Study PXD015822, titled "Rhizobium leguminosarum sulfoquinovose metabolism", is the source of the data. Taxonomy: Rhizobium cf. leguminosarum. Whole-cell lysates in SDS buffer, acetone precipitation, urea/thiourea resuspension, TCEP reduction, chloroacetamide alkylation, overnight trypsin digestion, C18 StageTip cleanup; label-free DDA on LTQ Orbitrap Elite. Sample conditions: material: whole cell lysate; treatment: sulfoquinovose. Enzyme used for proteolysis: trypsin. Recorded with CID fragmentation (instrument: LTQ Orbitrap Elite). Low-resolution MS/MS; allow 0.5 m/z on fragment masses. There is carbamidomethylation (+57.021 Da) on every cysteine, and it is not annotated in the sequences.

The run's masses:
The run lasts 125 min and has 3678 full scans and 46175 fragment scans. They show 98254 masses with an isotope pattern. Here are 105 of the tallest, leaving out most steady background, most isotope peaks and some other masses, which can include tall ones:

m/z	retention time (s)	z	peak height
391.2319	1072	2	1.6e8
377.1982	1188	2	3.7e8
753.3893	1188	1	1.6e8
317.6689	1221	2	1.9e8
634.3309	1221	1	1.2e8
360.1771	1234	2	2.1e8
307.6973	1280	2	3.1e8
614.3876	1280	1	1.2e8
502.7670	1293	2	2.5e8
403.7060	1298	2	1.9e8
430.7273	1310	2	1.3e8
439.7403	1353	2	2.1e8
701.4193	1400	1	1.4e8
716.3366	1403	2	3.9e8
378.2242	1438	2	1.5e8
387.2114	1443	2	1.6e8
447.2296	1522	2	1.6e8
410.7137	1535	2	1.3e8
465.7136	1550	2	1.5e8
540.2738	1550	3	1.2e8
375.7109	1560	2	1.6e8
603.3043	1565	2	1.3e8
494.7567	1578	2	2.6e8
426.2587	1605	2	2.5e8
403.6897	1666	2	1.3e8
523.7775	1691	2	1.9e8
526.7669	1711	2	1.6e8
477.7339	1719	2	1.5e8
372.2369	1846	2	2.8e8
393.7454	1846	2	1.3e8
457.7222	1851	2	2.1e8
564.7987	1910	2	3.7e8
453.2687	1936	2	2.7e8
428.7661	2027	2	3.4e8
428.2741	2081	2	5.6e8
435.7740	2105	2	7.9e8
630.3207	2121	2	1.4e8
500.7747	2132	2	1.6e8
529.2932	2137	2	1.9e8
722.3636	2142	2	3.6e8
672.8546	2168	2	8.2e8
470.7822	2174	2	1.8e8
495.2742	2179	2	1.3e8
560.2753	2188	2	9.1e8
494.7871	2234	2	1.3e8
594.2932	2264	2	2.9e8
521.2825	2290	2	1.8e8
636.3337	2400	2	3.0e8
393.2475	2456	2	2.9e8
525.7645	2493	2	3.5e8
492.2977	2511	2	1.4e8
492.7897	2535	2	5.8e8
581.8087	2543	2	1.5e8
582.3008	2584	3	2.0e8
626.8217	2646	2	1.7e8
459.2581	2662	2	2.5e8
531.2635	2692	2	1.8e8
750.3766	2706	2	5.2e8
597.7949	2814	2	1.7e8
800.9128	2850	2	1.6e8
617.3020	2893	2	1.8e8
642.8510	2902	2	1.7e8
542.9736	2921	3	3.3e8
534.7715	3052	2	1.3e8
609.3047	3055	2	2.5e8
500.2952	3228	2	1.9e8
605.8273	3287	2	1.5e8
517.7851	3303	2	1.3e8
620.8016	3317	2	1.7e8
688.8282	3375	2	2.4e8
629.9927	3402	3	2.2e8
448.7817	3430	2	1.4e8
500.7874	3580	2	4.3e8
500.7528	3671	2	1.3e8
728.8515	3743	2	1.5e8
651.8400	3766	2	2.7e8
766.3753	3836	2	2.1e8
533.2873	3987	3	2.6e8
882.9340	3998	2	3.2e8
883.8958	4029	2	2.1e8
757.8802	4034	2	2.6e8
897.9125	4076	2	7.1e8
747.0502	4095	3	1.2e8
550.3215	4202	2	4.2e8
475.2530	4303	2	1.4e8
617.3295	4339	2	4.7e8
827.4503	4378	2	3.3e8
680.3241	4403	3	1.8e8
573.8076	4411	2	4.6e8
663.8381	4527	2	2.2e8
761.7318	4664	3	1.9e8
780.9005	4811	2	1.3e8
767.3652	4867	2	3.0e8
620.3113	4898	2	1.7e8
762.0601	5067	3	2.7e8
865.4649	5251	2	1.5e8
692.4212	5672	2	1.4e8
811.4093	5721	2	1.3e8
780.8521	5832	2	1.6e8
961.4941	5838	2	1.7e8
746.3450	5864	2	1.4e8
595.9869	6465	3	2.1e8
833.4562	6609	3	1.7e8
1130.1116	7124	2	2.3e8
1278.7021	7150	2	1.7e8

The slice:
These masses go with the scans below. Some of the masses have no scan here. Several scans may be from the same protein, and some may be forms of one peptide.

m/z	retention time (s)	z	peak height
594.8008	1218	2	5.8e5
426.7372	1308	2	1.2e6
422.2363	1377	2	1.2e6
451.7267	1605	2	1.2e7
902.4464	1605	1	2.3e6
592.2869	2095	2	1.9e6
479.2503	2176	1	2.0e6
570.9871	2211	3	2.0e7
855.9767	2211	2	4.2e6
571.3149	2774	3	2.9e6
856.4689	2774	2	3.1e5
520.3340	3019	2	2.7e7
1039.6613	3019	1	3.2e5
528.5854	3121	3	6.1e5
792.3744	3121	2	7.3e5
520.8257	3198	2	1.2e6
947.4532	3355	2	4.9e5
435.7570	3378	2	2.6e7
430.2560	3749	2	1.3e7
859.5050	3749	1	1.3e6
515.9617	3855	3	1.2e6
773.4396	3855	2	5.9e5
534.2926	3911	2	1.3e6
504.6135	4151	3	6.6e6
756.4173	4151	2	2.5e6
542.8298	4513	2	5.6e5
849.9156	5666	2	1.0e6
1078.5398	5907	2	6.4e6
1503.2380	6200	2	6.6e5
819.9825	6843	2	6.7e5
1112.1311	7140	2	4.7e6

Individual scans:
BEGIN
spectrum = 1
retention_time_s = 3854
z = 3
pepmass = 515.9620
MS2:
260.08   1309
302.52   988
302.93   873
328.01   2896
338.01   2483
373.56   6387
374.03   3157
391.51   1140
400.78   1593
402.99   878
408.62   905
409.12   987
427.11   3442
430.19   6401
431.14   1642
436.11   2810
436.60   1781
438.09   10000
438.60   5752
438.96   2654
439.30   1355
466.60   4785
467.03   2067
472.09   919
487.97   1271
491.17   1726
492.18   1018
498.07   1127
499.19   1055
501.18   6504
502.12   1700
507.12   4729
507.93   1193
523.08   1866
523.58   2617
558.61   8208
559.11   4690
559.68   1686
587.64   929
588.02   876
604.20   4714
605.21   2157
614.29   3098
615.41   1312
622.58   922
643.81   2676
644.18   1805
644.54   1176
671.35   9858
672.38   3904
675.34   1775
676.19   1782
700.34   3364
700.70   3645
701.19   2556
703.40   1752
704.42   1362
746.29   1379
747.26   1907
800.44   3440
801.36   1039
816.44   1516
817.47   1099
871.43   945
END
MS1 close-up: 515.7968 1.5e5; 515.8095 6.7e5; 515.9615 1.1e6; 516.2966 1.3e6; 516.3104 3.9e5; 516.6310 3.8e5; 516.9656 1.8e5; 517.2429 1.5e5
Interpreted peaks:
260.08 → y2 +LK
430.19 → y4 +GL
501.18 → y5 +A
614.29 → y6 +I
671.35 → y7 +G
800.44 → y8 +E
400.78 → y8^2+
871.43 → y9 +A
676.19 → y14^2+
507.12 → b5
604.20 → b6 +P
302.52 → b6^2+
675.34 → b7 +A
746.29 → b8 +A
373.56 → b8^2+
438.09 → b9^2+ +E
466.60 → b10^2+ +G
523.08 → b11^2+ +I
558.61 → b12^2+ +A
643.81 → b14^2+ +GL
700.70 → b15^2+ +L
436.11 → b4 or y9^2+
431.14 → y4 13C
502.12 → y5 13C
507.93 → b5 13C
605.21 → b6 13C
615.41 → y6 13C
672.38 → y7 13C
801.36 → y8 13C
Top candidate: GHQLAPAAEGIAGLLK
Reliability: 0.99

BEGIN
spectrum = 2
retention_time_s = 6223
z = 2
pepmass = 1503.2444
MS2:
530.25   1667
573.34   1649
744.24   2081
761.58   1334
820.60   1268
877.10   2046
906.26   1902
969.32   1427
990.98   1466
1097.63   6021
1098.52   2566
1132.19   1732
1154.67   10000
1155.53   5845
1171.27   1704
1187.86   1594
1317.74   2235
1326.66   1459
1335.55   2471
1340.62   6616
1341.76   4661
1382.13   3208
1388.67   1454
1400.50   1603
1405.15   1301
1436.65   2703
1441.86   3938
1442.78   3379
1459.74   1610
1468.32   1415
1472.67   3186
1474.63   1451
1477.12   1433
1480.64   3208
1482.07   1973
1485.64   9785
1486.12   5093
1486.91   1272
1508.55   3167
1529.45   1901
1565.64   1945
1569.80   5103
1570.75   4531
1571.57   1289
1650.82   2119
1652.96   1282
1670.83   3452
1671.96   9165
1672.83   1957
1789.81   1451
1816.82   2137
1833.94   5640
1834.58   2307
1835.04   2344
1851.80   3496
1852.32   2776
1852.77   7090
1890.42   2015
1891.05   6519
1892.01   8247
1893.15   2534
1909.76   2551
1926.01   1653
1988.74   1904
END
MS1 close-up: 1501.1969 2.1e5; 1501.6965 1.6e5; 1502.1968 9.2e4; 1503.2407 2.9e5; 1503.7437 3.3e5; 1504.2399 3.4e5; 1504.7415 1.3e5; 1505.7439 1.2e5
Interpreted peaks:
530.25 → y4
1097.63 → y10
1154.67 → y11 +G
1340.62 → y12 +W
1441.86 → y13 +T
1569.80 → y15 +AG
1670.83 → y16 +T
1833.94 → y17 +Y
1891.05 → y18 +G
1187.86 → y22^2+
1382.13 → y26^2+
1474.63 → y27^2+ +W
1335.55 → b12
1436.65 → b13 +T
1851.80 → b17
1652.96 → y16-H2O
1816.82 → y17-NH3
969.32 → b9-H2O
1155.53 → y11 13C
1341.76 → y12 13C
1442.78 → y13 13C
1570.75 → y15 13C
1892.01 → y18 13C
Top candidate: GWETTGQQVQGYTAGTWGPSQAIALIER
Reliability: 0.90

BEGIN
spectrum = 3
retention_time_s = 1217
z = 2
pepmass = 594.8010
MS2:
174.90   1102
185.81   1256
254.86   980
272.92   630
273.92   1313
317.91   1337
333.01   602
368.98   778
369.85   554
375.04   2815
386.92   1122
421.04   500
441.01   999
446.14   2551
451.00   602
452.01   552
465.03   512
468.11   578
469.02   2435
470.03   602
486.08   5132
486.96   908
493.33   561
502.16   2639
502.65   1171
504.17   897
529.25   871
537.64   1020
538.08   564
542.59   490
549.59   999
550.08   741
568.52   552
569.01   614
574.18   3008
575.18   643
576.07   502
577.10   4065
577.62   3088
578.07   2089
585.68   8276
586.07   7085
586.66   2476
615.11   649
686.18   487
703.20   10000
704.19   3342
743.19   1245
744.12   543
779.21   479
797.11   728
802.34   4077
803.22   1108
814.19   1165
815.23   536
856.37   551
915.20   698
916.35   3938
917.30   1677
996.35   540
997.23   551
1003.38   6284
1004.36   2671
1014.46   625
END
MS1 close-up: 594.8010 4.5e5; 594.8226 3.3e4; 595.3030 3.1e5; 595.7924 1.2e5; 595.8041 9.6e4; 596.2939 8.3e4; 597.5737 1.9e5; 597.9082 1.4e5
Interpreted peaks:
174.90 → y1 +R
273.92 → y2 +V
375.04 → y3 +T
446.14 → y4 +A
574.18 → y5 +Q
703.20 → y6 +E
802.34 → y7 +V
916.35 → y8 +N
1003.38 → y9 +S
502.16 → y9^2+
537.64 → y10^2+ +A
185.81 → b2 +NA
272.92 → b3 +S
386.92 → b4 +N
486.08 → b5 +V
615.11 → b6 +E
743.19 → b7 +Q
814.19 → b8 +A
915.20 → b9 +T
1014.46 → b10 +V
686.18 → y6-NH3
254.86 → b3-H2O
368.98 → b4-H2O
468.11 → b5-H2O
469.02 → b5-NH3
797.11 → b8-NH3
996.35 → b10-H2O
997.23 → b10-NH3
585.68 → precursor-H2O^2+
470.03 → b5-NH3 13C
486.96 → b5 13C
575.18 → y5 13C
704.19 → y6 13C
744.12 → b7 13C
803.22 → y7 13C
815.23 → b8 13C
917.30 → y8 13C
1004.36 → y9 13C
Top candidate: NASNVEQATVR
Reliability: 0.99

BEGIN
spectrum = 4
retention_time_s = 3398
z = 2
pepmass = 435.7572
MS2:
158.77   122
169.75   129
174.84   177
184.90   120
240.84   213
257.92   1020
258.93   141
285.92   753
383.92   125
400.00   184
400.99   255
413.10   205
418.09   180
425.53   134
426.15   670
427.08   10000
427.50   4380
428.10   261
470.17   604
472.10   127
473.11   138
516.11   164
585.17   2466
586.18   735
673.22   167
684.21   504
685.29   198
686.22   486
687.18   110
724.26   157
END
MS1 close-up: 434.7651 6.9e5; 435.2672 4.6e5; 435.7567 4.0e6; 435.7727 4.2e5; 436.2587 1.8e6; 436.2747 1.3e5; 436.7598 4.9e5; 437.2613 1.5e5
Interpreted peaks:
470.17 → y4
585.17 → y5 +D
684.21 → y6 +V
285.92 → b2 +WV
400.99 → b3 +D
724.26 → b6 +PIL
257.92 → a2
427.08 → precursor-H2O^2+
427.50 → precursor-NH3^2+
586.18 → y5 13C
685.29 → y6 13C
Top candidate: WVDPILK
Reliability: 0.45

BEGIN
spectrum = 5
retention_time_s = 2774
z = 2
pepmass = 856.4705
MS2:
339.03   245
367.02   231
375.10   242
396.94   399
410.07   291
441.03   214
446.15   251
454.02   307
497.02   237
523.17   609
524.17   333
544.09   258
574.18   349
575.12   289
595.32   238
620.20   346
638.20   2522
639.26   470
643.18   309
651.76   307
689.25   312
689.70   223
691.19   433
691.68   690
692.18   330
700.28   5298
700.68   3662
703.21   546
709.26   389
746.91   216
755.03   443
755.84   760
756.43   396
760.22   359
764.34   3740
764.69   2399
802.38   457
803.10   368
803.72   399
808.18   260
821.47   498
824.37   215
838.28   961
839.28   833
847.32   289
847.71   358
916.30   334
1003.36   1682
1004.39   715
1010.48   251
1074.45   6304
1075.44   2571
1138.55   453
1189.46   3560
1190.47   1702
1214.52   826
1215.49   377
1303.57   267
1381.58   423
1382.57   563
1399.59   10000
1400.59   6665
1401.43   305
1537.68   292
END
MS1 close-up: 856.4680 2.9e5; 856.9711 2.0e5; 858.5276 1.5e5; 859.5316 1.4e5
Compared with scan 3, this peptide measures about 523.34 Da heavier. Recurring here: that scan's y3, y4, y5, y6, y7, y8 and y9. Shifted by that mass: that scan's b2 to 709.26 (b7 here), b6 to 1138.55 (b11 here), b10 to 1537.68 (b15 here).
Interpreted peaks:
375.10 → y3 +TVR
446.15 → y4 +A
574.18 → y5 +Q
703.21 → y6 +E
802.38 → y7 +V
916.30 → y8 +N
1003.36 → y9 +S
1074.45 → y10 +A
1189.46 → y11 +N[Deamidated]
595.32 → y11^2+
651.76 → y12^2+ +L
1399.59 → y13 +P
700.28 → y13^2+
764.34 → y14^2+ +K
410.07 → b4
523.17 → b5 +L
638.20 → b6 +N[Deamidated]
709.26 → b7 +A
1138.55 → b11
1537.68 → b15
1381.58 → y13-H2O
1382.57 → y13-NH3
620.20 → b6-H2O
847.32 → precursor-H2O^2+
639.26 → b6 13C
1004.39 → y9 13C
1075.44 → y10 13C
1190.47 → y11 13C
1400.59 → y13 13C
Top candidate: ALKPLN[Deamidated]ASNVEQATVR
Reliability: 0.99

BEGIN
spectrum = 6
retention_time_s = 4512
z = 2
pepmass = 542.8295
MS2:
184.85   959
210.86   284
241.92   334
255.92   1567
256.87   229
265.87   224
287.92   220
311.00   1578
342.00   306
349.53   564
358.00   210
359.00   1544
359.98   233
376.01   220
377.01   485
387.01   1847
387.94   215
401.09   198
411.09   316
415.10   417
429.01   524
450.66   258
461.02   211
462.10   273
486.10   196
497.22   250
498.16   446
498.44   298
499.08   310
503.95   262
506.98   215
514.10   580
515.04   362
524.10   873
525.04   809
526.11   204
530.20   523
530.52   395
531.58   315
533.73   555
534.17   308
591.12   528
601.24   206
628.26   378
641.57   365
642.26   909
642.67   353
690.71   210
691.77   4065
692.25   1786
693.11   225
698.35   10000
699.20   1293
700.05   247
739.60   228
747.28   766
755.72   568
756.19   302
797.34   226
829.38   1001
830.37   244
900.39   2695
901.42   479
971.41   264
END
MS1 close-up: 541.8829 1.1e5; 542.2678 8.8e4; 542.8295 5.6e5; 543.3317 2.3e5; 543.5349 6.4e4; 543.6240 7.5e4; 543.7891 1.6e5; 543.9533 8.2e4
Interpreted peaks:
287.92 → y2 +LR
401.09 → y3 +I
514.10 → y4 +L
601.24 → y5 +S
698.35 → y6 +P
829.38 → y7 +M
900.39 → y8 +A
971.41 → y9 +A
184.85 → b2 +LA
255.92 → b3 +A
387.01 → b4 +M
797.34 → b8
497.22 → y4-NH3
359.00 → a4
387.94 → b4 13C
699.20 → y6 13C
830.37 → y7 13C
901.42 → y8 13C
Top candidate: LAAMPSLILR
Reliability: 0.98

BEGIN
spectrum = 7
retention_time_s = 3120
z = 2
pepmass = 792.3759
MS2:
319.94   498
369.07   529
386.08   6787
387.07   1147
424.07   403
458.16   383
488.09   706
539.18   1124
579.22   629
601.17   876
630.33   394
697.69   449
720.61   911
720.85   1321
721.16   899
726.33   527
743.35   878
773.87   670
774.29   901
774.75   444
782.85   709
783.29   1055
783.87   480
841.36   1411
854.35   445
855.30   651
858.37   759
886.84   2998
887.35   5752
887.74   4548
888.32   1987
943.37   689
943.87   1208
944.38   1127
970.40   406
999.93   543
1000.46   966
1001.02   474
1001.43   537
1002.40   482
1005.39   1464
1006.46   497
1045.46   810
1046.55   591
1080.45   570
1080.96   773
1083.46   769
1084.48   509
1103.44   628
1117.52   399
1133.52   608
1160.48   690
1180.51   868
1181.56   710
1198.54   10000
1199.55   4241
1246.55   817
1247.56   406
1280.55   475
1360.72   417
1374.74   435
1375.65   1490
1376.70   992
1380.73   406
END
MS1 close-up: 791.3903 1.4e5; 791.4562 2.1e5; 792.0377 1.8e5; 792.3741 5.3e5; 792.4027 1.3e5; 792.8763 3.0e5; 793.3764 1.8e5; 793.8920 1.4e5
Interpreted peaks:
386.08 → y4
743.35 → y7 +ELD
858.37 → y8 +D
1005.39 → y9 +F
1133.52 → y10 +Q
1246.55 → y11 +L
1375.65 → y12 +E
579.22 → b5
841.36 → b7 +FD
970.40 → b8 +E
1083.46 → b9 +L
1198.54 → b10 +D
369.07 → y4-NH3
1180.51 → b10-H2O
783.29 → precursor-H2O^2+
387.07 → y4 13C
1006.46 → y9 13C
1084.48 → b9 13C
1199.55 → b10 13C
1247.56 → y11 13C
1376.70 → y12 13C
Top candidate: HAELQFDELDPGGR
Reliability: 0.99

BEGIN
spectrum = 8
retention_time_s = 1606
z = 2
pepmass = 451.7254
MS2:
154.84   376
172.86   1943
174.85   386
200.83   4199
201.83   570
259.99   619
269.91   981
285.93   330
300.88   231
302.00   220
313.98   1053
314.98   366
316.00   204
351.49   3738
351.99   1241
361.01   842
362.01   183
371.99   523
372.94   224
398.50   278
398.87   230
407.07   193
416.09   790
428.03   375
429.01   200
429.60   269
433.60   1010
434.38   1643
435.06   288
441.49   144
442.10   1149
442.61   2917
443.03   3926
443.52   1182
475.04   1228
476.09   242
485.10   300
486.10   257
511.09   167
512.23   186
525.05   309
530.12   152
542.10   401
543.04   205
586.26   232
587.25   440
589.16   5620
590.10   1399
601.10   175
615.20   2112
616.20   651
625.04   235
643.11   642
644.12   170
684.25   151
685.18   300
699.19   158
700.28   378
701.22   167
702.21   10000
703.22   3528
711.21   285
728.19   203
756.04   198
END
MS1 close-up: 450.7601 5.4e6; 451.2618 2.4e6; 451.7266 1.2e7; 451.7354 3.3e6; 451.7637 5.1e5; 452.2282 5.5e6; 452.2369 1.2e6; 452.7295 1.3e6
Interpreted peaks:
361.01 → y2 +WR
475.04 → y3 +N
589.16 → y4 +N
702.21 → y5 +I
351.49 → y5^2+
416.09 → y6^2+ +E
200.83 → b2 +AE
313.98 → b3 +I
428.03 → b4 +N
542.10 → b5 +N
728.19 → b6 +W
685.18 → y5-NH3
525.05 → b5-NH3
711.21 → b6-NH3
172.86 → a2
285.93 → a3
443.03 → precursor-H2O^2+
362.01 → y2 13C
476.09 → y3 13C
590.10 → y4 13C
703.22 → y5 13C
Top candidate: AEINNWR
Reliability: 0.99

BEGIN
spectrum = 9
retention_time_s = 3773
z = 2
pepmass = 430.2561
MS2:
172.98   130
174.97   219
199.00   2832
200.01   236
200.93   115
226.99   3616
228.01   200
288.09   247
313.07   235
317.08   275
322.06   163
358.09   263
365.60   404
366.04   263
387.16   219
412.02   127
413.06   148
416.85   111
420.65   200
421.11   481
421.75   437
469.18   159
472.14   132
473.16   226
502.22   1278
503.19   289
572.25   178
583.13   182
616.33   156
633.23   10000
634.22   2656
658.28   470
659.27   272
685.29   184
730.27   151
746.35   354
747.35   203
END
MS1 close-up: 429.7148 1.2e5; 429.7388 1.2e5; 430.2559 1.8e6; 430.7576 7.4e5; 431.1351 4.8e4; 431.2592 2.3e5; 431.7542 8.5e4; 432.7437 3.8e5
Interpreted peaks:
174.97 → y1 +R
288.09 → y2 +I
387.16 → y3 +V
502.22 → y4 +D
633.23 → y5 +M
317.08 → y5^2+
746.35 → y6 +L
226.99 → b2 +LL
358.09 → b3 +M
473.16 → b4 +D
572.25 → b5 +V
685.29 → b6 +I
199.00 → a2
421.11 → precursor-H2O^2+
503.19 → y4 13C
634.22 → y5 13C
747.35 → y6 13C
Top candidate: LLMDVIR
Reliability: 0.99

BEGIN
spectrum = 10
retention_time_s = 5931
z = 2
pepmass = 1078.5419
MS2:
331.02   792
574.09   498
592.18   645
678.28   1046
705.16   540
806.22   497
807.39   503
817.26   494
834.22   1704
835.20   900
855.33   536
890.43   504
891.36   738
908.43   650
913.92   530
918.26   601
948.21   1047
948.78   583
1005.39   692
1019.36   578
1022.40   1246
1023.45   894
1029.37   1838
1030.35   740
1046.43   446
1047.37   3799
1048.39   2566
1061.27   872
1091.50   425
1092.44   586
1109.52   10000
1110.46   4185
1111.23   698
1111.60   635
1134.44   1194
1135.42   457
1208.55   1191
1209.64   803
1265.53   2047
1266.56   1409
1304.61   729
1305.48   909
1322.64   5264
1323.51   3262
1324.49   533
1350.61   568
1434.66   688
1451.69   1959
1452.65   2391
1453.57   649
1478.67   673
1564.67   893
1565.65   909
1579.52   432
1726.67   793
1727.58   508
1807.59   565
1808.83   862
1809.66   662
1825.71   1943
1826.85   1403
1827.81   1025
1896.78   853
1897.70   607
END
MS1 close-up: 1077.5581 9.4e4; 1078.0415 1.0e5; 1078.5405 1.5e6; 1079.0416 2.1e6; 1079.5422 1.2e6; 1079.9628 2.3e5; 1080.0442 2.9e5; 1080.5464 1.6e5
Interpreted peaks:
331.02 → y3 +AIK
678.28 → y6 +TFV
807.39 → y7 +E
908.43 → y8 +T
1022.40 → y9 +N
1109.52 → y10 +S
1208.55 → y11 +V
1265.53 → y12 +G
1322.64 → y13 +G
1451.69 → y14 +E
1564.67 → y15 +L
592.18 → b5
705.16 → b6 +L
834.22 → b7 +E
948.21 → b9 +GG
1047.37 → b10 +V
1134.44 → b11 +S
1478.67 → b14 +NTE
1579.52 → b15 +T
1726.67 → b16 +F
1825.71 → b17 +V
1896.78 → b18 +A
890.43 → y8-H2O
1005.39 → y9-NH3
1091.50 → y10-H2O
1092.44 → y10-NH3
1304.61 → y13-H2O
1305.48 → y13-NH3
1434.66 → y14-NH3
574.09 → b5-H2O
817.26 → b7-NH3
1029.37 → b10-H2O
1807.59 → b17-H2O
1808.83 → b17-NH3
806.22 → a7
1019.36 → a10
835.20 → b7 13C
1023.45 → y9 13C
1048.39 → b10 13C
1110.46 → y10 13C
1135.42 → b11 13C
1209.64 → y11 13C
1266.56 → y12 13C
1323.51 → y13 13C
1565.65 → y15 13C
1727.58 → b16 13C
1809.66 → b17-NH3 13C
1826.85 → b17 13C
1897.70 → b18 13C
Top candidate: GYLEELEGGVSNTETFVAIK
Reliability: 0.99

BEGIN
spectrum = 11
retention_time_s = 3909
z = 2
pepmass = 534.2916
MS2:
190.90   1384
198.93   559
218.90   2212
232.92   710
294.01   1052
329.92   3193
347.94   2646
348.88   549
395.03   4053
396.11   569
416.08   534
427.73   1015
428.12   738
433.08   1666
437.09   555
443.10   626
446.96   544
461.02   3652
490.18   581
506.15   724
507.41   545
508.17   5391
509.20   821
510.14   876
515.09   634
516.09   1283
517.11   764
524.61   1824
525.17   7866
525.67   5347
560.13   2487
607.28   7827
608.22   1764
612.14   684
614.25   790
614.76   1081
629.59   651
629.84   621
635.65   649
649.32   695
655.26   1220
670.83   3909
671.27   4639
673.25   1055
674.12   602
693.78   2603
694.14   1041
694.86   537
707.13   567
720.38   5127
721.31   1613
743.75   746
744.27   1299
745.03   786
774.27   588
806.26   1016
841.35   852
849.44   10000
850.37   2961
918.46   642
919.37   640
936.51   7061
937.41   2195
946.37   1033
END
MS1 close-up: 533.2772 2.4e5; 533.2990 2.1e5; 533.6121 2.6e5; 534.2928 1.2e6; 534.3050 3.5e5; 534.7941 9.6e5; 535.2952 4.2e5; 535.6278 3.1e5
Interpreted peaks:
294.01 → y2 +FK
395.03 → y3 +T
508.17 → y4 +I
607.28 → y5 +V
720.38 → y6 +I
849.44 → y7 +E
936.51 → y8 +S
218.90 → b2 +MS
347.94 → b3 +E
461.02 → b4 +I
560.13 → b5 +V
673.25 → b6 +I
774.27 → b7 +T
490.18 → y4-H2O
918.46 → y8-H2O
329.92 → b3-H2O
443.10 → b4-H2O
655.26 → b6-H2O
190.90 → a2
433.08 → a4
525.17 → precursor-H2O^2+
396.11 → y3 13C
509.20 → y4 13C
608.22 → y5 13C
674.12 → b6 13C
721.31 → y6 13C
850.37 → y7 13C
937.41 → y8 13C
Top candidate: MSEIVITFK
Reliability: 0.99

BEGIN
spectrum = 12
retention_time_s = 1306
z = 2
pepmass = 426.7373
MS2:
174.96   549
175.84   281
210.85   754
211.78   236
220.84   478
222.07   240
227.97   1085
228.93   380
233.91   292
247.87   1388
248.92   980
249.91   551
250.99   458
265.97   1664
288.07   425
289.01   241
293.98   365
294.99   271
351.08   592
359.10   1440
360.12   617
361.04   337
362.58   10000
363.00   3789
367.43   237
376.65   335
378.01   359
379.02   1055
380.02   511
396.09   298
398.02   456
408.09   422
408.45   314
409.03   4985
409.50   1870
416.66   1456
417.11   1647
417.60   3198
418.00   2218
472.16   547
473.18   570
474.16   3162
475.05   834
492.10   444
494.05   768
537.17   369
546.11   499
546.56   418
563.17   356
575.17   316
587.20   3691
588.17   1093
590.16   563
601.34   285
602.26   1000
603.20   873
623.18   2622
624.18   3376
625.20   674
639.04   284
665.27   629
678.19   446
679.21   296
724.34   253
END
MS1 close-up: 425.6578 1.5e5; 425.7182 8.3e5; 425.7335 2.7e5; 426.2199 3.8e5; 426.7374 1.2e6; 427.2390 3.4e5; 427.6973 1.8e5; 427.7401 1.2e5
Interpreted peaks:
174.96 → y1 +R
288.07 → y2 +I
359.10 → y3 +A
474.16 → y4 +D
587.20 → y5 +L
724.34 → y6 +H
362.58 → y6^2+
265.97 → b3 +GAH
379.02 → b4 +L
494.05 → b5 +D
678.19 → b7 +AI
351.08 → a4
537.17 → a6
247.87 → b3-H2O or b5^2+
417.60 → precursor-H2O^2+
475.05 → y4 13C
588.17 → y5 13C
Top candidate: GAHLDAIR
Reliability: 0.99

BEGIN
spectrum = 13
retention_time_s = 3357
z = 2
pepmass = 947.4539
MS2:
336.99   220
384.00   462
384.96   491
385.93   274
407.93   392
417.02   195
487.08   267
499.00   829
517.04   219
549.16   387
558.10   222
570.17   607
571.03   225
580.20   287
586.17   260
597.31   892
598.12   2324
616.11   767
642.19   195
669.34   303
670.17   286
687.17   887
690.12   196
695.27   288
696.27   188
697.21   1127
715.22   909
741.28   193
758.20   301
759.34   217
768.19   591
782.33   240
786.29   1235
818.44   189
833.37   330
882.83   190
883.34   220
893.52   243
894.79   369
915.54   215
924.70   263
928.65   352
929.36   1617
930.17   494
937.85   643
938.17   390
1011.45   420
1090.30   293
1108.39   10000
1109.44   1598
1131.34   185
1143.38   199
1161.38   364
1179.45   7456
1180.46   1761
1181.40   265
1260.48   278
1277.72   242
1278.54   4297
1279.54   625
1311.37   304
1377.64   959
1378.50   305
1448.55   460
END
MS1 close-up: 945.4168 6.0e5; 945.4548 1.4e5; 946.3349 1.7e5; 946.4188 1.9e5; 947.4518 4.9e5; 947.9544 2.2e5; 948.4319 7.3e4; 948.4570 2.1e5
Interpreted peaks:
580.20 → y4
695.27 → y5 +D
782.33 → y6 +S
1011.45 → y8 +TQ
1108.39 → y9 +P
1179.45 → y10 +A
1278.54 → y11 +V
1377.64 → y12 +V
517.04 → b5
616.11 → b6 +V
715.22 → b7 +V
786.29 → b8 +A
883.34 → b9 +P
1161.38 → y10-H2O
1260.48 → y11-H2O
499.00 → b5-H2O
598.12 → b6-H2O
697.21 → b7-H2O
768.19 → b8-H2O
687.17 → a7
1109.44 → y9 13C
1180.46 → y10 13C
1279.54 → y11 13C
1378.50 → y12 13C
Top candidate: EAGCVVVAPTQSDYLER
Reliability: 0.99

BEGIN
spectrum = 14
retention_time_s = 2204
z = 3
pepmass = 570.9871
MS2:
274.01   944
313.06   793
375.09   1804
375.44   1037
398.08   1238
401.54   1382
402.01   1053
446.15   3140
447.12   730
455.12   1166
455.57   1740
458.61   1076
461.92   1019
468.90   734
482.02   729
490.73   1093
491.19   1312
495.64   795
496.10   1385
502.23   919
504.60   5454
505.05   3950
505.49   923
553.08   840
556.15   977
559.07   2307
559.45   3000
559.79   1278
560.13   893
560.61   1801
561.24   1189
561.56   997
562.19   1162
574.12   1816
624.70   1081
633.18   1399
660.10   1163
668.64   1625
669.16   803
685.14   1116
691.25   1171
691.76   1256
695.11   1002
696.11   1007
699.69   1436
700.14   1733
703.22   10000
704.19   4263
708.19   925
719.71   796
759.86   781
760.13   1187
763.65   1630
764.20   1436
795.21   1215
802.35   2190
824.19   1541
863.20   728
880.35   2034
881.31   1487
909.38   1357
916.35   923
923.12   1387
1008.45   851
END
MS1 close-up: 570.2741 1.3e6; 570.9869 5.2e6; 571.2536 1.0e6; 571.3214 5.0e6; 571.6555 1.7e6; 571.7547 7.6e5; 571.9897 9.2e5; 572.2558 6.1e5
Compared with scan 5, this peptide measures about 0.99 Da lighter. The peaks in common include that scan's y3, y4, y5, y6, y7 and y8.
Interpreted peaks:
274.01 → y2 +VR
375.09 → y3 +T
446.15 → y4 +A
574.12 → y5 +Q
703.22 → y6 +E
802.35 → y7 +V
916.35 → y8 +N
458.61 → y8^2+
502.23 → y9^2+ +S
699.69 → y13^2+
313.06 → b3 +ALK
398.08 → b8^2+
909.38 → b9 +N
455.12 → b9^2+
1008.45 → b10 +V
504.60 → b10^2+
633.18 → b12^2+ +EQ
719.71 → b14^2+ +AT
495.64 → b10-H2O^2+
759.86 → b15-H2O^2+
447.12 → y4 13C
704.19 → y6 13C
Top candidate: ALKPLNASNVEQATVR
Reliability: 0.99

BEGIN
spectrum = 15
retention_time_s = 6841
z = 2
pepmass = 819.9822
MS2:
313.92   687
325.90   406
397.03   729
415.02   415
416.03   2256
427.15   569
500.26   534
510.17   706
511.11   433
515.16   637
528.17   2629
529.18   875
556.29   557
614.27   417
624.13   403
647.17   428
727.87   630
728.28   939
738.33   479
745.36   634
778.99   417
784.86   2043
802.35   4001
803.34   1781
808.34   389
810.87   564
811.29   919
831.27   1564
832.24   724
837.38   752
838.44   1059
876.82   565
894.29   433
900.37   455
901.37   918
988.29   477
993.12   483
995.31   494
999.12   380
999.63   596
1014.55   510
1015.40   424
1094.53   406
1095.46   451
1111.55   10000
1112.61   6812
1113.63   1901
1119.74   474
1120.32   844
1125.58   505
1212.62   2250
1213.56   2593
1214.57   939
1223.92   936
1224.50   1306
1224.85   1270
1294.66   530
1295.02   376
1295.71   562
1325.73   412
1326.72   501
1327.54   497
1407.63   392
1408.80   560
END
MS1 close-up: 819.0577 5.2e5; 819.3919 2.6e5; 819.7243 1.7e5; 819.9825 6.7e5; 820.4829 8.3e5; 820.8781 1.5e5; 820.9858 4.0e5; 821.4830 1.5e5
Interpreted peaks:
416.03 → y4
515.16 → y5 +V
614.27 → y6 +V
745.36 → y7 +M
802.35 → y8 +G
901.37 → y9 +V
1014.55 → y10 +L
1111.55 → y11 +P
556.29 → y11^2+
1212.62 → y12 +T
1325.73 → y13 +I
727.87 → y14^2+ +E
784.86 → y15^2+ +L
313.92 → b3 +ALE
427.15 → b4 +I
528.17 → b5 +T
738.33 → b7 +PL
837.38 → b8 +V
894.29 → b9 +G
1294.66 → b13
1407.63 → b14 +L
1094.53 → y11-NH3
510.17 → b5-H2O
500.26 → a5
810.87 → precursor-H2O^2+
529.18 → b5 13C
803.34 → y8 13C
1112.61 → y11 13C
Top candidate: ALEITPLVGMVVALGR
Reliability: 0.99

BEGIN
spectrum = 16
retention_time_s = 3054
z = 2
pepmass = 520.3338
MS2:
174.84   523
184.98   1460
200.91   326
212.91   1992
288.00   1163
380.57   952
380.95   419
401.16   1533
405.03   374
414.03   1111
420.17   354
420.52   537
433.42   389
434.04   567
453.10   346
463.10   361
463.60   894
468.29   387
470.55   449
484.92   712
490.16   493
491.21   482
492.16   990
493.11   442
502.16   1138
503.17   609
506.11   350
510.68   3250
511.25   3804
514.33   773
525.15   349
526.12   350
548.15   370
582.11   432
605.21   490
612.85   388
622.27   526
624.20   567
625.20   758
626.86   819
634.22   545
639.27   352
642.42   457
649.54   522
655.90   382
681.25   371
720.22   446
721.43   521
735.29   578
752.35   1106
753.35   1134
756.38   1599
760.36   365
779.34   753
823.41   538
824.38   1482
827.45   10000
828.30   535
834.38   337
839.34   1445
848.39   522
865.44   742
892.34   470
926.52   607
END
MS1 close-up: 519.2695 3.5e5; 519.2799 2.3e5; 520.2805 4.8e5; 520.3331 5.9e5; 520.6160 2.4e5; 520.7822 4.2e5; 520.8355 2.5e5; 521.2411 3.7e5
Interpreted peaks:
288.00 → y2 +IR
401.16 → y3 +I
514.33 → y4 +L
642.42 → y5 +Q
756.38 → y6 +N
827.45 → y7 +A
414.03 → y7^2+
926.52 → y8 +V
463.60 → y8^2+
212.91 → b2 +IV
526.12 → b5 +ANQ
639.27 → b6 +L
752.35 → b7 +I
865.44 → b8 +I
622.27 → b6-NH3
735.29 → b7-NH3
848.39 → b8-NH3
184.98 → a2
511.25 → precursor-H2O^2+
828.30 → y7 13C
Top candidate: IVANQLIIR
Reliability: 0.99

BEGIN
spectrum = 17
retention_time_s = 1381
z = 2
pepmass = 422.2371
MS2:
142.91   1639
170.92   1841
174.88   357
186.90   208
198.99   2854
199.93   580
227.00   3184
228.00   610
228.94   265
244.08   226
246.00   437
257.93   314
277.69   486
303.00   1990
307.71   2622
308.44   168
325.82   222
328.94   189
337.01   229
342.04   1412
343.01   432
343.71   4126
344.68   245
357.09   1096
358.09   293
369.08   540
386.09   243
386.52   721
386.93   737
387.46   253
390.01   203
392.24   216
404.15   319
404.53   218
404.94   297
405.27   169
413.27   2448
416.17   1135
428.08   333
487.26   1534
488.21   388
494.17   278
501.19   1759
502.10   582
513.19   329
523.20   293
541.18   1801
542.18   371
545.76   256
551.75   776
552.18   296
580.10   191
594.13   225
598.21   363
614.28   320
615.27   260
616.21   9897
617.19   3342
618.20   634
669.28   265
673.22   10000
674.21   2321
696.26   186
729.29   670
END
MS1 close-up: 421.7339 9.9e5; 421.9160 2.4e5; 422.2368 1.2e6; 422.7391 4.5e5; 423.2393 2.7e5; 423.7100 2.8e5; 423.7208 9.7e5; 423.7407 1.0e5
Interpreted peaks:
246.00 → y2 +AR
303.00 → y3 +G
416.17 → y4 +L
487.26 → y5 +A
616.21 → y6 +E
673.22 → y7 +G
170.92 → b2 +AV
357.09 → b4 +GE
428.08 → b5 +A
541.18 → b6 +L
669.28 → b8 +GA
523.20 → b6-H2O
580.10 → b7-H2O
142.91 → a2
513.19 → a6
413.27 → precursor-H2O^2+
358.09 → b4 13C
488.21 → y5 13C
542.18 → b6 13C
617.19 → y6 13C
674.21 → y7 13C
Top candidate: AVGEALGAR
Reliability: 0.99

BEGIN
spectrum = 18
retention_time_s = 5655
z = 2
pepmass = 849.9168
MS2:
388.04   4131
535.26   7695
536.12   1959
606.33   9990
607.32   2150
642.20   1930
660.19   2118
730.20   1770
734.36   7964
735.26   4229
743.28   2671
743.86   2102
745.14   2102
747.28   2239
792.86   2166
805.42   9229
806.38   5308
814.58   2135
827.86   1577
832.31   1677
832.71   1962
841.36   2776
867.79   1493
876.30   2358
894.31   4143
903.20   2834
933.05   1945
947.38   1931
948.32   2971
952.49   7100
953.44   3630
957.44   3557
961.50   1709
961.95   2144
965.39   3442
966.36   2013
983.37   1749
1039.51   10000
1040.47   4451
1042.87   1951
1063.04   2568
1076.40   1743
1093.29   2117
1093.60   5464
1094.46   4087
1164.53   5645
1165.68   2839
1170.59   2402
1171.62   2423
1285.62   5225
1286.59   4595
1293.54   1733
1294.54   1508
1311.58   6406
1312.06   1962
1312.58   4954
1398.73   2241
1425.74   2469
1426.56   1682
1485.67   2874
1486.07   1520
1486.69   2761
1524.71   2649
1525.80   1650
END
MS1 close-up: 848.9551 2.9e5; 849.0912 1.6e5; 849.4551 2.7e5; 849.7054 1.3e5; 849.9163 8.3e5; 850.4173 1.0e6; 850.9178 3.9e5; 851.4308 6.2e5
Interpreted peaks:
388.04 → y3 +NVR
535.26 → y4 +F
606.33 → y5 +A
734.36 → y6 +Q
805.42 → y7 +A
952.49 → y8 +F
1039.51 → y9 +S
1170.59 → y10 +M
1285.62 → y11 +D
1398.73 → y12 +L
1485.67 → y13 +S
743.28 → y13^2+
792.86 → y14^2+ +V
660.19 → b6
747.28 → b7 +S
894.31 → b8 +F
965.39 → b9 +A
1093.60 → b10 +Q
1164.53 → b11 +A
1311.58 → b12 +F
1425.74 → b13 +N
1524.71 → b14 +V
642.20 → b6-H2O
730.20 → b7-NH3
876.30 → b8-H2O
947.38 → b9-H2O
948.32 → b9-NH3
1076.40 → b10-NH3
1293.54 → b12-H2O
536.12 → y4 13C
607.32 → y5 13C
735.26 → y6 13C
806.38 → y7 13C
953.44 → y8 13C
966.36 → b9 13C
1040.47 → y9 13C
1094.46 → b10 13C
1165.68 → b11 13C
1286.59 → y11 13C
1426.56 → b13 13C
1525.80 → b14 13C
Top candidate: NVSLDMSFAQAFNVR
Reliability: 0.99

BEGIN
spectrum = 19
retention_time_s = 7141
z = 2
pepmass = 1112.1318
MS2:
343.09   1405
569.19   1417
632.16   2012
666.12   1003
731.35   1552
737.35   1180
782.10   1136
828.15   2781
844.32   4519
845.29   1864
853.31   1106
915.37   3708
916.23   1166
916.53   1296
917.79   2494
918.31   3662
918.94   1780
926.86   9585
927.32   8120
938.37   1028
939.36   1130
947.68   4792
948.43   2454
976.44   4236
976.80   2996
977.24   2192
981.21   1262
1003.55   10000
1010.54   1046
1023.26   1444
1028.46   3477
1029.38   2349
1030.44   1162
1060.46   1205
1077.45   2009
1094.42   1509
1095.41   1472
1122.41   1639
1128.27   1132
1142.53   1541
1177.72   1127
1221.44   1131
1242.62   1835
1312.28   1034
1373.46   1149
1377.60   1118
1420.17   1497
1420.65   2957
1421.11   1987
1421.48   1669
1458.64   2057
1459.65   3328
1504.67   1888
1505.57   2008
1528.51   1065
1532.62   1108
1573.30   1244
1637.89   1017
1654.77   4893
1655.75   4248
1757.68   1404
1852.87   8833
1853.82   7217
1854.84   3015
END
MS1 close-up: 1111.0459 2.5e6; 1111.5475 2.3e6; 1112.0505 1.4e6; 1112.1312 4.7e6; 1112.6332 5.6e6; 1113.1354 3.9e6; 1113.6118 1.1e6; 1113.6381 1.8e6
Interpreted peaks:
632.16 → y5
731.35 → y6 +V
844.32 → y7 +L
915.37 → y8 +A
1028.46 → y9 +L
1242.62 → y11 +TI
1458.64 → y13 +SE
1654.77 → y15 +PV
1852.87 → y17 +PT
926.86 → y17^2+
976.44 → y18^2+ +V
569.19 → b6
666.12 → b7 +P
1010.54 → y9-H2O
343.09 → a4
737.35 → a8
845.29 → y7 13C
916.23 → y8 13C
1029.38 → y9 13C
1655.75 → y15 13C
1853.82 → y17 13C
Top candidate: LSAVPTPVSETILALVTQLDR
Reliability: 0.99

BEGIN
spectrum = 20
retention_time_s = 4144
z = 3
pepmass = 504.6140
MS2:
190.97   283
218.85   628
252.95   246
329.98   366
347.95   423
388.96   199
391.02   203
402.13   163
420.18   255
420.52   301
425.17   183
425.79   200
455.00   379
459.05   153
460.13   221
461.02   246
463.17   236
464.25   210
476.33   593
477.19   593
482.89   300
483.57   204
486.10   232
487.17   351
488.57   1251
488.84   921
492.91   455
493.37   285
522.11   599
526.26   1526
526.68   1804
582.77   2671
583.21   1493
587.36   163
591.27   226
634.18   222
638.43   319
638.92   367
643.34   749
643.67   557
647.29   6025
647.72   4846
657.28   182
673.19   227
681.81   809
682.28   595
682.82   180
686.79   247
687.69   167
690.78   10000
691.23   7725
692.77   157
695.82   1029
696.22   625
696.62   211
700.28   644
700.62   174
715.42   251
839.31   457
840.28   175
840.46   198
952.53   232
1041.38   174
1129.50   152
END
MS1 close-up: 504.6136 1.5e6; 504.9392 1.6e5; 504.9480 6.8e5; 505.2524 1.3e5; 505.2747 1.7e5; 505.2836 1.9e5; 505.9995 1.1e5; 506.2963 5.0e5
Against scan 11, the neutral mass is about 444.25 Da heavier. Recurring here: that scan's b2, b3 and b6. Moved by the same mass: scan 11's y3 to 839.31 (y7 here), y4 to 952.53 (y8 here).
Interpreted peaks:
252.95 → y2 +PH
463.17 → y4 +PI
591.27 → y5 +K
839.31 → y7 +TF
420.18 → y7^2+
952.53 → y8 +I
526.68 → y9^2+ +V
582.77 → y10^2+ +I
647.29 → y11^2+ +E
690.78 → y12^2+ +S
218.85 → b2 +MS
347.95 → b3 +E
673.19 → b6 +IVI
681.81 → y12-H2O^2+
329.98 → b3-H2O
190.97 → a2
840.28 → y7 13C
Top candidate: MSEIVITFKPIPH
Reliability: 0.99

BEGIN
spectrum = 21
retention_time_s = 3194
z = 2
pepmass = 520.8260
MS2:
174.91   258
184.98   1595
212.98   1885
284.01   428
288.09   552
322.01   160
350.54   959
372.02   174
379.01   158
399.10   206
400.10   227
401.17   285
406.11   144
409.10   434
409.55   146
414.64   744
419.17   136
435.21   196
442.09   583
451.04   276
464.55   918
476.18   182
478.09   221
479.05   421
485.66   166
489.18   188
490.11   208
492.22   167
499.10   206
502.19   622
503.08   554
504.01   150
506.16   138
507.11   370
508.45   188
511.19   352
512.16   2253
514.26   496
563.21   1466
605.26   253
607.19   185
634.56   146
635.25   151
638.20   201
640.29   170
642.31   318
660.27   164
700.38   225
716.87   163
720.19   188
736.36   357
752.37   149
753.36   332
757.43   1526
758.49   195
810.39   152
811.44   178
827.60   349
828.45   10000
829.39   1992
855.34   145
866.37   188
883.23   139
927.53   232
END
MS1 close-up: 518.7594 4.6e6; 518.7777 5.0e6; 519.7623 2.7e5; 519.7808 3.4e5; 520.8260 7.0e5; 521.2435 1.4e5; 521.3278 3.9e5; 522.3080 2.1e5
Relative to scan 16, the neutral mass is about 0.98 Da heavier. Recurring here: that scan's b2, y2, y3, y4 and y5.
Interpreted peaks:
174.91 → y1 +R
288.09 → y2 +I
401.17 → y3 +I
514.26 → y4 +L
642.31 → y5 +Q
757.43 → y6 +N[Deamidated]
828.45 → y7 +A
414.64 → y7^2+
927.53 → y8 +V
464.55 → y8^2+
212.98 → b2 +IV
284.01 → b3 +A
399.10 → b4 +N[Deamidated]
753.36 → b7 +QLI
736.36 → b7-NH3
184.98 → a2
758.49 → y6 13C
829.39 → y7 13C
Top candidate: IVAN[Deamidated]QLIIR
Reliability: 0.98

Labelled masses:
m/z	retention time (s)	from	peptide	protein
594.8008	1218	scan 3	NASNVEQATVR	zwf
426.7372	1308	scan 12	GAHLDAIR	2-dehydropantoate 2-reductase (A0AAJ1EGD1)
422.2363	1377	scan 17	AVGEALGAR	2-dehydropantoate 2-reductase (A0AAJ1EGD1)
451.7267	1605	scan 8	AEINNWR	zwf
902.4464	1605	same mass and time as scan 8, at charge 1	AEINNWR	zwf
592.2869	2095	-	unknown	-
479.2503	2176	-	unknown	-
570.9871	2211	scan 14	ALKPLNASNVEQATVR	zwf
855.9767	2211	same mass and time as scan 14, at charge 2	ALKPLNASNVEQATVR	zwf
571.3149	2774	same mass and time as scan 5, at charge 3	ALKPLN[Deamidated]ASNVEQATVR	zwf
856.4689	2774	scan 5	ALKPLN[Deamidated]ASNVEQATVR	zwf
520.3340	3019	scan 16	IVANQLIIR	zwf
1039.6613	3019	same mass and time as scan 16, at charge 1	IVANQLIIR	zwf
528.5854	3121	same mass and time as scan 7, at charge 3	HAELQFDELDPGGR	2-dehydropantoate 2-reductase (A0AAJ1EGD1)
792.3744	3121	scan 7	HAELQFDELDPGGR	2-dehydropantoate 2-reductase (A0AAJ1EGD1)
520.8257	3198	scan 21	IVAN[Deamidated]QLIIR	zwf
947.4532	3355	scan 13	EAGCVVVAPTQSDYLER	FAD-dependent oxidoreductase (A0A7Y2R605)
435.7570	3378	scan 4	WVDPILK (only a guess)	zwf, if the peptide is right
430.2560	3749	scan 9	LLMDVIR	zwf
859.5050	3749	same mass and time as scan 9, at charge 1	LLMDVIR	zwf
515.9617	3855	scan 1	GHQLAPAAEGIAGLLK	2-dehydropantoate 2-reductase (A0AAJ1EGD1)
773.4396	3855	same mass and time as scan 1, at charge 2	GHQLAPAAEGIAGLLK	2-dehydropantoate 2-reductase (A0AAJ1EGD1)
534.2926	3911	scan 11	MSEIVITFK	zwf
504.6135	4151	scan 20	MSEIVITFKPIPH	zwf
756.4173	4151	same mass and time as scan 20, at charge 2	MSEIVITFKPIPH	zwf
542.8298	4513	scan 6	LAAMPSLILR	FAD-dependent oxidoreductase (A0A7Y2R605)
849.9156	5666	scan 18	NVSLDMSFAQAFNVR	zwf
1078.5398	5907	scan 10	GYLEELEGGVSNTETFVAIK	zwf
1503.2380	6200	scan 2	GWETTGQQVQGYTAGTWGPSQAIALIER	zwf
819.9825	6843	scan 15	ALEITPLVGMVVALGR	2-dehydropantoate 2-reductase (A0AAJ1EGD1)
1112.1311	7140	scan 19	LSAVPTPVSETILALVTQLDR	2-dehydropantoate 2-reductase (A0AAJ1EGD1)

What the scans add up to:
- Scans 1, 7, 12, 15, 17 and 19: 6 peptides of 2-dehydropantoate 2-reductase (HFO42_24725, A0AAJ1EGD1, Rhizobium leguminosarum). These scans cover residues 38-45, 85-100, 125-138, 253-261 and 292-328 of its 334 residues.
- Scans 2, 3, 5, 8, 9, 10, 11, 14, 16, 18, 20 and 21: 10 peptides of Glucose-6-phosphate 1-dehydrogenase (zwf, A0A7Y2R5Q6, Rhizobium laguerreae). These scans cover residues 273-288, 303-329, 347-359, 369-377, 402-416, 424-430 and 455-482 of its 491 residues. Scan 4 may belong here too.
- Scans 6 and 13: 2 peptides of FAD-dependent oxidoreductase (HLI17_16505, A0A7Y2R605, Rhizobium laguerreae). These scans cover residues 92-108 and 243-252 of its 391 residues.